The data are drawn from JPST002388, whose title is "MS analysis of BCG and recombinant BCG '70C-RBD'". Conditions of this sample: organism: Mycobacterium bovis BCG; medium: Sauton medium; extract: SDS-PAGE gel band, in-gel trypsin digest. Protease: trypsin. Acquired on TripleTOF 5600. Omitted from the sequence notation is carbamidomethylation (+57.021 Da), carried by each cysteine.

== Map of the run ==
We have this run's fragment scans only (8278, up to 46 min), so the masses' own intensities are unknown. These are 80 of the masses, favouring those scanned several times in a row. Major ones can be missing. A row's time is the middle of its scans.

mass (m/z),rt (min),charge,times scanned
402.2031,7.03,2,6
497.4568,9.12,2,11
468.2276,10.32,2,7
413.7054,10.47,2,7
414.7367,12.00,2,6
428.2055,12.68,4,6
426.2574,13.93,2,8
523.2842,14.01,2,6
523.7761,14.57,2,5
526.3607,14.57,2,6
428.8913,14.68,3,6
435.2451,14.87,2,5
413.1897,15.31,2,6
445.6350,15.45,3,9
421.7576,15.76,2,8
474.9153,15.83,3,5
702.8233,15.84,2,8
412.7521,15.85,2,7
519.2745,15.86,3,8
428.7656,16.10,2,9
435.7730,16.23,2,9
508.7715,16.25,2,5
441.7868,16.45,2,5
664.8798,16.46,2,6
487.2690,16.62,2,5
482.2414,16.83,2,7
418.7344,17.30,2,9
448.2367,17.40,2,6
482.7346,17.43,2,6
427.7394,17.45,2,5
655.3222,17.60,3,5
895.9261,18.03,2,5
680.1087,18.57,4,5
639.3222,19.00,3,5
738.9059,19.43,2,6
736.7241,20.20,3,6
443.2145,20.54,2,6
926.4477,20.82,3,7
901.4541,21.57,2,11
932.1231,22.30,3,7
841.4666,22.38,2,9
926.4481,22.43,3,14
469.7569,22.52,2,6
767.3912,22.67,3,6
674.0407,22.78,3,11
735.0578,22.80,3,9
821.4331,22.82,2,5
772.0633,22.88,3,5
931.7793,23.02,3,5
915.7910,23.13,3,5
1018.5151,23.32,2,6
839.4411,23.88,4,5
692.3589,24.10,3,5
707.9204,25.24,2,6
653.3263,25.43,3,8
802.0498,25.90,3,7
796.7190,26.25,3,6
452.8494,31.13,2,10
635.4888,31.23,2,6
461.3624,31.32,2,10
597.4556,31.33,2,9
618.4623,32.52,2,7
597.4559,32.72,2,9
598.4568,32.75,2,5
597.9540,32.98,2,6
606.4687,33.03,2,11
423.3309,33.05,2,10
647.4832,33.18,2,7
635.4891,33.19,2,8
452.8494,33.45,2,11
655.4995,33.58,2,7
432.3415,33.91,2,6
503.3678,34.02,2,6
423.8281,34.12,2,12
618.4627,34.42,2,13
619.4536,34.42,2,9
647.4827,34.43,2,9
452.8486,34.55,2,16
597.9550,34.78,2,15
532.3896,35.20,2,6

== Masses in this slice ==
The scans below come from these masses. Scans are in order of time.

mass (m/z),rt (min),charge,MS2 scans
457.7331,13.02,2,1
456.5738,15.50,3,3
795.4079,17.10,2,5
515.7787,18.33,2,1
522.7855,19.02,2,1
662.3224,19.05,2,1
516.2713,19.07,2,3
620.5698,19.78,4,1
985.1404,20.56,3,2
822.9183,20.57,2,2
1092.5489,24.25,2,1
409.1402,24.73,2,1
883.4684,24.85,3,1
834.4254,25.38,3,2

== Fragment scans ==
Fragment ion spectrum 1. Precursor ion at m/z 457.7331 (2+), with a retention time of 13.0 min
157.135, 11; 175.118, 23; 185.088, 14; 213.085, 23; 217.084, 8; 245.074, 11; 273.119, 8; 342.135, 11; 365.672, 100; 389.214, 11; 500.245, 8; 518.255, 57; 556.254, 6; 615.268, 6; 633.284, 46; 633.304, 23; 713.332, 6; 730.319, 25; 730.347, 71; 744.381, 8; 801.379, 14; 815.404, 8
Proposed sequence: IAPDEVDR (confidence 99%)
Peak assignments: 175.118 -> y(1), 389.214 -> y(3), 518.255 -> y(4), 633.284 -> y(5), 730.347 -> y(6), 365.672 -> y(6)++, 801.379 -> y(7), 273.119 -> y(2)-NH3, 500.245 -> y(4)-H2O, 615.268 -> y(5)-H2O, 157.135 -> a(2), 185.088 -> internal PD-CO, 213.085 -> internal PD, 217.084 -> internal DE-CO, 245.074 -> internal DE, 342.135 -> internal PDE

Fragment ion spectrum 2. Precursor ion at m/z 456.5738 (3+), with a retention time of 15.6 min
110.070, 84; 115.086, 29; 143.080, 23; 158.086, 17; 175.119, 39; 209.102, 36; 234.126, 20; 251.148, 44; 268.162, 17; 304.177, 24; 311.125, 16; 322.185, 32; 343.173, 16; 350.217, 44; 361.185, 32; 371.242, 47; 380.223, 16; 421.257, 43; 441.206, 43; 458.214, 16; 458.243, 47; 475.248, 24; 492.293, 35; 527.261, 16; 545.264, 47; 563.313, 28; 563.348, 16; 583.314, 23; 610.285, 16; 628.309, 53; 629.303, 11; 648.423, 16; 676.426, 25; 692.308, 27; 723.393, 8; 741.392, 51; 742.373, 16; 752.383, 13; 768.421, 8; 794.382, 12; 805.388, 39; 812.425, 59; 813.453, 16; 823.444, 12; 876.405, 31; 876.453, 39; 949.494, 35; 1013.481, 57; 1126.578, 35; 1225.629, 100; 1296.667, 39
Proposed sequence: AAVLHALM(+15.99)SPGER (confidence 99%)
Peak assignments: 175.119 -> y(1), 361.185 -> y(3), 458.243 -> y(4), 545.264 -> y(5), 692.308 -> y(6), 805.388 -> y(7), 876.405 -> y(8), 1013.481 -> y(9), 1126.578 -> y(10), 1225.629 -> y(11), 1296.667 -> y(12), 143.080 -> b(2), 492.293 -> b(5), 563.313 -> b(6), 676.426 -> b(7), 823.444 -> b(8), 343.173 -> y(3)-H2O, 441.206 -> y(4)-NH3, 527.261 -> y(5)-H2O, 628.309 -> y(6)-CH4SO, 741.392 -> y(7)-CH4SO, 812.425 -> y(8)-CH4SO, 949.494 -> y(9)-CH4SO, 115.086 -> a(2), 648.423 -> a(7), 209.102 -> internal HA, 251.148 -> internal LH, 322.185 -> internal LHA, 350.217 -> internal VLH, 421.257 -> internal AVLH, 110.070 -> imm H, 629.303 -> y(6)-CH4SO isotope

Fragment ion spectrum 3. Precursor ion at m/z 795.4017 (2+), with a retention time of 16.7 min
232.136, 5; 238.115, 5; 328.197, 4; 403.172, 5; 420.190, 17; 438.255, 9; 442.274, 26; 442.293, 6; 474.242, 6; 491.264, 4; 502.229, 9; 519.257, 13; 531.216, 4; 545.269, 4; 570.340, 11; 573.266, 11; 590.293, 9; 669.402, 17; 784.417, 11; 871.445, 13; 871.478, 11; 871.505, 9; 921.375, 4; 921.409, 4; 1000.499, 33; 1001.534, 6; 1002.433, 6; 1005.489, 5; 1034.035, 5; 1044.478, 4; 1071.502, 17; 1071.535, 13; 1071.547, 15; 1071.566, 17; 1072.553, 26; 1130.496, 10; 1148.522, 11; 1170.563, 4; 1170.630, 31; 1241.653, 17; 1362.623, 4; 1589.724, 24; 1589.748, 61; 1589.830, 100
Proposed sequence: YGQAVAESDVQPLGR (confidence 99%)
Peak assignments: 232.136 -> y(2), 442.274 -> y(4), 570.340 -> y(5), 669.402 -> y(6), 784.417 -> y(7), 871.478 -> y(8), 1000.499 -> y(9), 1071.547 -> y(10), 1170.630 -> y(11), 1241.653 -> y(12), 420.190 -> b(4), 519.257 -> b(5), 590.293 -> b(6), 921.409 -> b(9), 1148.522 -> b(11), 328.197 -> y(3)-NH3, 403.172 -> b(4)-NH3, 502.229 -> b(5)-NH3, 573.266 -> b(6)-NH3, 1002.433 -> b(10)-H2O, 1130.496 -> b(11)-H2O, 491.264 -> a(5)

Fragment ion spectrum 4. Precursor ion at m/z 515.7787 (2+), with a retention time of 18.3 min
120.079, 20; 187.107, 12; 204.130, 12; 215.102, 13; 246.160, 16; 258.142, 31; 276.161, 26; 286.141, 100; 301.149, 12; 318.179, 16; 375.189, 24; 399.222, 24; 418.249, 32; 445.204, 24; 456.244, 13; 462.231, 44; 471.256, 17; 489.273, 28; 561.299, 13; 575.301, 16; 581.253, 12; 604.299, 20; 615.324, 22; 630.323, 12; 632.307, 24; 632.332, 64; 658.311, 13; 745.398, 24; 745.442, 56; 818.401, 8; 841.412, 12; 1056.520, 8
Proposed sequence: DGLLGISGNGK (confidence 99%)
Peak assignments: 204.130 -> y(2), 318.179 -> y(3), 375.189 -> y(4), 462.231 -> y(5), 575.301 -> y(6), 632.332 -> y(7), 745.442 -> y(8), 286.141 -> b(3), 399.222 -> b(4), 456.244 -> b(5), 187.107 -> y(2)-NH3, 301.149 -> y(3)-NH3, 445.204 -> y(5)-NH3, 615.324 -> y(7)-NH3, 258.142 -> a(3)

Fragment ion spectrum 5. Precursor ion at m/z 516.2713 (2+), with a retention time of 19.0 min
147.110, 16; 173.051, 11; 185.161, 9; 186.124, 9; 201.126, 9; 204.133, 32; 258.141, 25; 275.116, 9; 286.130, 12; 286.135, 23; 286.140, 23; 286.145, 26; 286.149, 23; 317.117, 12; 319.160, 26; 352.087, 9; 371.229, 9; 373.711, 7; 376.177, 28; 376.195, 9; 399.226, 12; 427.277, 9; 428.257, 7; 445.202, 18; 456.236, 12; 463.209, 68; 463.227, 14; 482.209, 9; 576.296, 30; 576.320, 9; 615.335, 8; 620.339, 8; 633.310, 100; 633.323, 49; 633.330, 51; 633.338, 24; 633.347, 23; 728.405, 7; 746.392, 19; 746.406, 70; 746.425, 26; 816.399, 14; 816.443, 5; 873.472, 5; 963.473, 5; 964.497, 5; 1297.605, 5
Against scan 4, this peptide measures about 0.99 Da heavier. The peaks in common include scan 4's b(3), b(4), b(5) and y(2). Shifted by that mass: scan 4's y(3) to 319.160, y(4) to 376.177, y(5) to 463.209, y(6) to 576.296, y(7) to 633.323.
Proposed sequence: DGLLGISGN(+0.98)GK (confidence 99%)
Peak assignments: 147.110 -> y(1), 204.133 -> y(2), 319.160 -> y(3), 376.177 -> y(4), 463.209 -> y(5), 576.296 -> y(6), 633.323 -> y(7), 746.406 -> y(8), 373.711 -> y(8)++, 173.051 -> b(2), 286.140 -> b(3), 399.226 -> b(4), 456.236 -> b(5), 186.124 -> y(2)-H2O, 445.202 -> y(5)-H2O, 728.405 -> y(8)-H2O, 258.141 -> a(3), 371.229 -> a(4), 201.126 -> internal IS

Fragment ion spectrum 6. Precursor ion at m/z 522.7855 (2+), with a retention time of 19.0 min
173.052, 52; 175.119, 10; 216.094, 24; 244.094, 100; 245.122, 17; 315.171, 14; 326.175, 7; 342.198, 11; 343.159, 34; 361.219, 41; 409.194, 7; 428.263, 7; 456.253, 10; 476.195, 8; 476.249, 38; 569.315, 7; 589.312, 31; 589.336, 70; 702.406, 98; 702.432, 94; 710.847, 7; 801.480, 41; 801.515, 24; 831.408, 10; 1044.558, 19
Proposed sequence: DGAVLLDVSR (confidence 99%)
Peak assignments: 175.119 -> y(1), 361.219 -> y(3), 476.249 -> y(4), 589.336 -> y(5), 702.406 -> y(6), 801.480 -> y(7), 173.052 -> b(2), 244.094 -> b(3), 343.159 -> b(4), 456.253 -> b(5), 569.315 -> b(6), 245.122 -> y(2)-NH3, 428.263 -> y(8)-NH3++, 216.094 -> a(3), 315.171 -> a(4), 1044.558 -> parent, 342.198 -> internal LLD

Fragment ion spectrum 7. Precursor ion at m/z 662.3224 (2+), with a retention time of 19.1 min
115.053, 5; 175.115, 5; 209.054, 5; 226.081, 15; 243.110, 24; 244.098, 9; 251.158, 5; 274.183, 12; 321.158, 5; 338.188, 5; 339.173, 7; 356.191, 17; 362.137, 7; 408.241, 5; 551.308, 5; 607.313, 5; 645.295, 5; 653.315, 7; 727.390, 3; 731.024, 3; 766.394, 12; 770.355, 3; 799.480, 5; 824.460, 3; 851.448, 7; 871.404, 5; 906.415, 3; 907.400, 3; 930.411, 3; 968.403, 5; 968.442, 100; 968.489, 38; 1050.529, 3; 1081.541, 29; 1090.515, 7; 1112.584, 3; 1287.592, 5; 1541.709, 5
Proposed sequence: NQLPTM(+31.99)FADVR (confidence 90%)
Peak assignments: 175.115 -> y(1), 274.183 -> y(2), 607.313 -> y(5), 770.355 -> y(6), 871.404 -> y(7), 968.442 -> y(8), 1081.541 -> y(9), 243.110 -> b(2), 356.191 -> b(3), 226.081 -> b(2)-NH3, 338.188 -> b(3)-H2O, 339.173 -> b(3)-NH3, 653.315 -> parent-H2O++, 362.137 -> internal PTM(+31.99)

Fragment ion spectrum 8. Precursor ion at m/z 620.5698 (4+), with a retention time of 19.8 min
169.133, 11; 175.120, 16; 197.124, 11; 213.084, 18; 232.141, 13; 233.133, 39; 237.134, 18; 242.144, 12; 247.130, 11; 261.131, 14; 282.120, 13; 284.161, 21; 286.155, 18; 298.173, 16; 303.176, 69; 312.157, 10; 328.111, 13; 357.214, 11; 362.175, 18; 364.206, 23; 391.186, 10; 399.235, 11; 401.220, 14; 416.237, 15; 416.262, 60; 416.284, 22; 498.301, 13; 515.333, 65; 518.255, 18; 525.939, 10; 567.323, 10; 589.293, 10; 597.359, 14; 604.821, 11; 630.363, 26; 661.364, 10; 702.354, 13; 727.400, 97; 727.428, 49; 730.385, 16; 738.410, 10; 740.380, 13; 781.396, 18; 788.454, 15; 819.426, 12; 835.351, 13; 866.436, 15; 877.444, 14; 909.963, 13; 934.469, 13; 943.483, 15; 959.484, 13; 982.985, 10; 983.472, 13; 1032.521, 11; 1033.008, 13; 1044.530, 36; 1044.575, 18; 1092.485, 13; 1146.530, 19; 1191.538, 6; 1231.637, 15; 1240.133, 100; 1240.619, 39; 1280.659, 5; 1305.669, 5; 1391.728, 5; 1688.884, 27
Proposed sequence: M(+15.99)LTSLVSAVGSHHVTTDPDVLAGR (confidence 99%)
Peak assignments: 175.120 -> y(1), 232.141 -> y(2), 303.176 -> y(3), 416.262 -> y(4), 515.333 -> y(5), 630.363 -> y(6), 727.400 -> y(7), 364.206 -> y(7)++, 943.483 -> y(9), 1044.530 -> y(10), 1280.659 -> y(12), 781.396 -> y(15)++, 866.436 -> y(17)++, 909.963 -> y(18)++, 959.484 -> y(19)++, 740.380 -> y(22)+++, 261.131 -> b(2), 362.175 -> b(3), 661.364 -> b(6), 819.426 -> b(8), 982.985 -> b(19)++, 1032.521 -> b(20)++, 286.155 -> y(3)-NH3, 399.235 -> y(4)-NH3, 498.301 -> y(5)-NH3, 197.124 -> b(2)-CH4SO, 298.173 -> b(3)-CH4SO, 597.359 -> b(6)-CH4SO, 730.385 -> b(7)-H2O, 233.133 -> a(2), 1240.133 -> parent++, 213.084 -> internal DP, 237.134 -> internal HV, 282.120 -> internal GSH, 312.157 -> internal PDV, 328.111 -> internal DPD, 357.214 -> internal VSAV, 983.472 -> b(19)++ isotope, 1033.008 -> b(20)++ isotope, 1240.619 -> parent++ isotope

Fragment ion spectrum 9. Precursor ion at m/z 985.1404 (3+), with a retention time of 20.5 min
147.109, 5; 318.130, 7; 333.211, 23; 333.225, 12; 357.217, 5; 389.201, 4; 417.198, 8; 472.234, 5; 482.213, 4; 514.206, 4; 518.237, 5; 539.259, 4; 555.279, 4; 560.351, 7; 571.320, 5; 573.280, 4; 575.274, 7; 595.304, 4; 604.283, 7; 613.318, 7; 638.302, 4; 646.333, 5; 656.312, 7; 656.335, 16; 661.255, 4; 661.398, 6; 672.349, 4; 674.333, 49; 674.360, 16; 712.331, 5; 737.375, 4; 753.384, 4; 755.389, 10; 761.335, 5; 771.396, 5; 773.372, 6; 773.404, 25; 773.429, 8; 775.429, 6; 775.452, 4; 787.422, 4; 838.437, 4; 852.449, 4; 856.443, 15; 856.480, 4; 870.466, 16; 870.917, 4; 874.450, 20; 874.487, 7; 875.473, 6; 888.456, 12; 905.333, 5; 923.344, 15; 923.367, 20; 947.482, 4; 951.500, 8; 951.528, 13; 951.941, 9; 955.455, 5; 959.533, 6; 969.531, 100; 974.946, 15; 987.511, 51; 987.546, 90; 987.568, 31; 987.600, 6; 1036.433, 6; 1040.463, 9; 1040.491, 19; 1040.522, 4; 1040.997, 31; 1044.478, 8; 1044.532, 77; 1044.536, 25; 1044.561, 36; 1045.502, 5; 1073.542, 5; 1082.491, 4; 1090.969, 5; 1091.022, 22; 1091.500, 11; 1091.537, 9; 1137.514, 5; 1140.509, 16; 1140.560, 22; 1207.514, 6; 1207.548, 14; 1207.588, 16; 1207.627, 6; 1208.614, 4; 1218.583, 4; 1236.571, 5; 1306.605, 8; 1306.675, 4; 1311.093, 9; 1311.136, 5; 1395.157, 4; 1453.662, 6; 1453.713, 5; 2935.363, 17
Proposed sequence: TTDVTGVVTLPEGTEM(+15.99)VM(+31.99)PGDNTNISVK (confidence 90%)
Peak assignments: 147.109 -> y(1), 333.211 -> y(3), 560.351 -> y(5), 661.398 -> y(6), 775.429 -> y(7), 947.482 -> y(9), 1044.532 -> y(10), 1207.548 -> y(11), 604.283 -> y(11)++, 1306.605 -> y(12), 1453.662 -> y(13), 870.917 -> y(16)++, 1040.491 -> y(19)++, 1091.022 -> y(20)++, 1140.560 -> y(21)++, 1218.583 -> y(23)++, 318.130 -> b(3), 417.198 -> b(4), 518.237 -> b(5), 575.274 -> b(6), 674.333 -> b(7), 773.404 -> b(8), 874.450 -> b(9), 987.546 -> b(10), 974.946 -> y(18)-H2O++, 1082.491 -> y(20)-NH3++, 656.335 -> b(7)-H2O, 755.389 -> b(8)-H2O, 856.443 -> b(9)-H2O, 969.531 -> b(10)-H2O, 389.201 -> a(4), 646.333 -> a(7), 959.533 -> a(10), 357.217 -> internal VTGV, 514.206 -> internal PEGTE, 661.255 -> internal PEGTEM(+15.99), 1040.997 -> y(19)++ isotope, 1091.537 -> y(20)++ isotope

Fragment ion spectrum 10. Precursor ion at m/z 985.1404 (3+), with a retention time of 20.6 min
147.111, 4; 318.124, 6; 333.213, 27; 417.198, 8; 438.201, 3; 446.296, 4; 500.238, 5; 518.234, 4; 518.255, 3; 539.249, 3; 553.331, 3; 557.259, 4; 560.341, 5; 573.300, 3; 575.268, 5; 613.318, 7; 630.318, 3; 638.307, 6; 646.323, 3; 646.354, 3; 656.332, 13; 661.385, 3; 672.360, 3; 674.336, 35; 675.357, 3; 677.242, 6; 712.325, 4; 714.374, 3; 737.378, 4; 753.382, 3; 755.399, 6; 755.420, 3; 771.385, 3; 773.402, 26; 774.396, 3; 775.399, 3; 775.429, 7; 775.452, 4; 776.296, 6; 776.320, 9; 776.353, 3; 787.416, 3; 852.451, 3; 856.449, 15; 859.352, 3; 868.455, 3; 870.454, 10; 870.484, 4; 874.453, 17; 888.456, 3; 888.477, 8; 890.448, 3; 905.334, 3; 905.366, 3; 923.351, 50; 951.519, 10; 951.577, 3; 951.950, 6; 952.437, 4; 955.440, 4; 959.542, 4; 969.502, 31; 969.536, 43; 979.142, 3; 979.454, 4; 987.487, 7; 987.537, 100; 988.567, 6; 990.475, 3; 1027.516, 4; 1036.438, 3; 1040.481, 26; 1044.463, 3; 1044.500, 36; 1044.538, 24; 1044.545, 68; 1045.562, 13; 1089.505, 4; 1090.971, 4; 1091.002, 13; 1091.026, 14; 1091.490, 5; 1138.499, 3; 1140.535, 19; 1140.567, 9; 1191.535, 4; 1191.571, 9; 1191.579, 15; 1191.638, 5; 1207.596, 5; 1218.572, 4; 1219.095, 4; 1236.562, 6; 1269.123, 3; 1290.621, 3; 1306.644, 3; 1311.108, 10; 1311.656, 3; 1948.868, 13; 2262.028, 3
The same precursor as scan 9 and at about the same time. A modification may sit on another residue here, which would move the fragments between the two sites. The peaks in common include that scan's y(5), y(6), y(7), y(10), y(19)++, y(20)++, y(21)++ and y(23)++.
Proposed sequence: TTDVTGVVTLPEGTEM(+31.99)VM(+15.99)PGDNTNISVK (confidence 85%)
Peak assignments: 147.111 -> y(1), 333.213 -> y(3), 446.296 -> y(4), 560.341 -> y(5), 661.385 -> y(6), 775.429 -> y(7), 890.448 -> y(8), 1044.538 -> y(10), 1191.571 -> y(11), 1290.621 -> y(12), 1040.481 -> y(19)++, 1091.002 -> y(20)++, 1140.535 -> y(21)++, 1218.572 -> y(23)++, 1269.123 -> y(24)++, 318.124 -> b(3), 417.198 -> b(4), 518.255 -> b(5), 575.268 -> b(6), 674.336 -> b(7), 773.402 -> b(8), 874.453 -> b(9), 987.537 -> b(10), 1027.516 -> y(10)-NH3, 1948.868 -> y(18)-H2O, 2262.028 -> y(21)-H2O, 500.238 -> b(5)-H2O, 557.259 -> b(6)-H2O, 656.332 -> b(7)-H2O, 755.399 -> b(8)-H2O, 856.449 -> b(9)-H2O, 969.536 -> b(10)-H2O, 959.542 -> a(10), 979.142 -> parent-H2O+++, 979.454 -> parent-NH3+++, 677.242 -> internal PEGTEM(+31.99), 774.396 -> b(8) isotope, 1091.490 -> y(20)++ isotope

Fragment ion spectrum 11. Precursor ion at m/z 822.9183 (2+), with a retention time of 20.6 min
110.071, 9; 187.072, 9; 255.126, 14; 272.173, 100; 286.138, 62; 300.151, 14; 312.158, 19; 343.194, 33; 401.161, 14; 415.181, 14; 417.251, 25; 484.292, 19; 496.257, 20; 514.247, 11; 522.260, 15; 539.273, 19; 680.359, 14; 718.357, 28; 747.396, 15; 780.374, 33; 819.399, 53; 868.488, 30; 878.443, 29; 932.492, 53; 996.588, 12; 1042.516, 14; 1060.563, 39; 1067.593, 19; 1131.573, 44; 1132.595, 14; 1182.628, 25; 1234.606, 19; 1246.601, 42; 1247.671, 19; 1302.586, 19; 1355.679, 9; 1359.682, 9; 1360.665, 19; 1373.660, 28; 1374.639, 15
Proposed sequence: VGELDAQLTDM(+15.99)LAPR (confidence 99%)
Peak assignments: 272.173 -> y(2), 718.357 -> y(6), 819.399 -> y(7), 932.492 -> y(8), 1060.563 -> y(9), 1131.573 -> y(10), 1246.601 -> y(11), 1359.682 -> y(12), 680.359 -> y(12)++, 286.138 -> b(3), 514.247 -> b(5), 1042.516 -> b(10), 1302.586 -> b(12), 1373.660 -> b(13), 868.488 -> y(8)-CH4SO, 522.260 -> y(9)-NH3++, 1067.593 -> y(10)-CH4SO, 496.257 -> b(5)-H2O, 1355.679 -> b(13)-H2O, 187.072 -> internal GE, 300.151 -> internal GEL, 343.194 -> internal QLT, 415.181 -> internal GELD, 1132.595 -> y(10) isotope

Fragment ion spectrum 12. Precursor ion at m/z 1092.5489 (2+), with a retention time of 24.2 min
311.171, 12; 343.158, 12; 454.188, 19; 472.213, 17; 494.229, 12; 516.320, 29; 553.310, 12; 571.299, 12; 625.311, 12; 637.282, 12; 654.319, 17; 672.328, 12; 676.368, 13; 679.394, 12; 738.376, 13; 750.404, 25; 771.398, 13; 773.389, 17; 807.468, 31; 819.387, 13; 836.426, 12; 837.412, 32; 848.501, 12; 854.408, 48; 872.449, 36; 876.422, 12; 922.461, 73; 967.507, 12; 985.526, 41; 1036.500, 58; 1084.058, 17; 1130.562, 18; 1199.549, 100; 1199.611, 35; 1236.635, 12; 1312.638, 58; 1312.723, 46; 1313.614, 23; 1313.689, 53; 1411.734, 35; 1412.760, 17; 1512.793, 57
Proposed sequence: ENLDVTTVIYNN(+0.98)GAYDILR (confidence 98%)
Peak assignments: 516.320 -> y(4), 679.394 -> y(5), 750.404 -> y(6), 807.468 -> y(7), 922.461 -> y(8), 1036.500 -> y(9), 1199.549 -> y(10), 1312.638 -> y(11), 1411.734 -> y(12), 1512.793 -> y(13), 472.213 -> b(4), 571.299 -> b(5), 672.328 -> b(6), 773.389 -> b(7), 872.449 -> b(8), 985.526 -> b(9), 454.188 -> b(4)-H2O, 654.319 -> b(6)-H2O, 854.408 -> b(8)-H2O, 967.507 -> b(9)-H2O, 1130.562 -> b(10)-H2O, 1084.058 -> parent-NH3++, 1412.760 -> y(12) isotope

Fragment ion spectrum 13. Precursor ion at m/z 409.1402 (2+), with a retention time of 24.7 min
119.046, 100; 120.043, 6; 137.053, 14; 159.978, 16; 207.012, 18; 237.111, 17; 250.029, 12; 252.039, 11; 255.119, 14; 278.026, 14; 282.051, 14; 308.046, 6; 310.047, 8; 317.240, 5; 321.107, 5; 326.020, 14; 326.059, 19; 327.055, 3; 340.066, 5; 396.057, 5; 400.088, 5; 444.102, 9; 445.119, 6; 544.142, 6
Proposed sequence: none found

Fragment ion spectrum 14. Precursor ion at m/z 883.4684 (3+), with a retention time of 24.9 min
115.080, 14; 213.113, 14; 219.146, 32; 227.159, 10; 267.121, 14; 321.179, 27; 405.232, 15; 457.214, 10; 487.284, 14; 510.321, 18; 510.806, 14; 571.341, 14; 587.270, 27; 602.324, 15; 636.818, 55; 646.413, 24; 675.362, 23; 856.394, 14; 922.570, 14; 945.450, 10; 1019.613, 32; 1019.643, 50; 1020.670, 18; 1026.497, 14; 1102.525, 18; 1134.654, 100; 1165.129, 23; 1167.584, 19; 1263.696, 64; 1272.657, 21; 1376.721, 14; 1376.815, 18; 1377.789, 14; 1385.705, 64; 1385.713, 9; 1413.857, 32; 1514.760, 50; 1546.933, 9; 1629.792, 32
Proposed sequence: FVTDPERQEAVLEDPYILLVSSK (confidence 90%)
Peak assignments: 321.179 -> y(3), 646.413 -> y(6), 922.570 -> y(8), 1019.613 -> y(9), 510.321 -> y(9)++, 1134.654 -> y(10), 1263.696 -> y(11), 1376.721 -> y(12), 1546.933 -> y(14), 1102.525 -> b(9), 587.270 -> b(10)++, 1272.657 -> b(11), 636.818 -> b(11)++, 1385.705 -> b(12), 1514.760 -> b(13), 1629.792 -> b(14), 945.450 -> b(16)++, 219.146 -> a(2)

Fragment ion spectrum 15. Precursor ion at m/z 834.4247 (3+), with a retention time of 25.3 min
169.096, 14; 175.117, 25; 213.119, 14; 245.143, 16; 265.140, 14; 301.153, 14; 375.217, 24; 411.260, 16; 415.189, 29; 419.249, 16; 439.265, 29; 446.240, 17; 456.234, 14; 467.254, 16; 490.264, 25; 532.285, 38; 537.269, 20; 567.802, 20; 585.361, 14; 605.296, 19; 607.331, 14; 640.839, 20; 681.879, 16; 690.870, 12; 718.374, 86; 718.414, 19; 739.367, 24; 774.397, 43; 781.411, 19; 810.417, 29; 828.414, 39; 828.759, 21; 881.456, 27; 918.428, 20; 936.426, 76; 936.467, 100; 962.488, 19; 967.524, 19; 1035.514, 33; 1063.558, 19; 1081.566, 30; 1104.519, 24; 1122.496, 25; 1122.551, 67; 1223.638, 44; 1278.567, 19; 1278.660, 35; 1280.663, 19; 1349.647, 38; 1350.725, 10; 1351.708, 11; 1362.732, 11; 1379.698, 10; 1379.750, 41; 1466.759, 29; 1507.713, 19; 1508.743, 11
Proposed sequence: TAQNPNLAALSAAGVSVW(+31.99)LDDLSR (confidence 90%)
Peak assignments: 175.117 -> y(1), 490.264 -> y(4), 605.296 -> y(5), 718.374 -> y(6), 936.426 -> y(7), 1035.514 -> y(8), 1122.551 -> y(9), 1278.660 -> y(11), 1349.647 -> y(12), 1507.713 -> y(14), 301.153 -> b(3), 415.189 -> b(4), 739.367 -> b(7), 810.417 -> b(8), 881.456 -> b(9), 1081.566 -> b(11), 1223.638 -> b(13), 1280.663 -> b(14), 1379.750 -> b(15), 1466.759 -> b(16), 918.428 -> y(7)-H2O, 1104.519 -> y(9)-H2O, 1063.558 -> b(11)-H2O, 1362.732 -> b(15)-NH3, 828.414 -> parent-H2O+++, 828.759 -> parent-NH3+++

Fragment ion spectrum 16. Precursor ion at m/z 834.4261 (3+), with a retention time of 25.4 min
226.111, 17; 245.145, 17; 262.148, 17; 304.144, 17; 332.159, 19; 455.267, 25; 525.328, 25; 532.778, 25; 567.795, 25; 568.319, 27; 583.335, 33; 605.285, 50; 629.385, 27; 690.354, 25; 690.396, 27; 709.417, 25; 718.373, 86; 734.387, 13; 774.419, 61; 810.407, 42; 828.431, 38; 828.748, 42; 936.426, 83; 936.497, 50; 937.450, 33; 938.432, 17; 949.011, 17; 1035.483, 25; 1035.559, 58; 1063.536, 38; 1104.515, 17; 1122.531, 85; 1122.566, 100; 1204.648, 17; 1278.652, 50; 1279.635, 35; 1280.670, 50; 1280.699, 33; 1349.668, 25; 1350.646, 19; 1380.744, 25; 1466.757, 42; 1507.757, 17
Proposed sequence: TAQNPNLAALSAAGVSVW(+31.99)LDDLSR (confidence 40%)
Peak assignments: 262.148 -> y(2), 605.285 -> y(5), 718.373 -> y(6), 936.426 -> y(7), 1035.483 -> y(8), 1122.531 -> y(9), 1278.652 -> y(11), 1349.668 -> y(12), 1507.757 -> y(14), 810.407 -> b(8), 1280.670 -> b(14), 1466.757 -> b(16), 1104.515 -> y(9)-H2O, 1035.559 -> y(20)-NH3++, 1063.536 -> b(11)-H2O, 828.431 -> parent-H2O+++, 828.748 -> parent-NH3+++, 332.159 -> internal W(+31.99)L, 1279.635 -> y(11) isotope

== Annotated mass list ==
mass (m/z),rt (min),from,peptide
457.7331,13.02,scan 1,IAPDEVDR
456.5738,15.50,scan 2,AAVLHALM(+15.99)SPGER
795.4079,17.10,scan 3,YGQAVAESDVQPLGR
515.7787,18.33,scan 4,DGLLGISGNGK
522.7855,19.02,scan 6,DGAVLLDVSR
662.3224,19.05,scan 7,NQLPTM(+31.99)FADVR
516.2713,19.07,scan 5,DGLLGISGN(+0.98)GK
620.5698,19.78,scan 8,M(+15.99)LTSLVSAVGSHHVTTDPDVLAGR
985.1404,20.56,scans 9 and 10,TTDVTGVVTLPEGTEM(+15.99)VM(+31.99)PGDNTNISVK
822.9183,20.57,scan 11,VGELDAQLTDM(+15.99)LAPR
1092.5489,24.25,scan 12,ENLDVTTVIYNN(+0.98)GAYDILR
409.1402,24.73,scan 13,unknown
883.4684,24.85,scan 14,FVTDPERQEAVLEDPYILLVSSK
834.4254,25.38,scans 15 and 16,TAQNPNLAALSAAGVSVW(+31.99)LDDLSR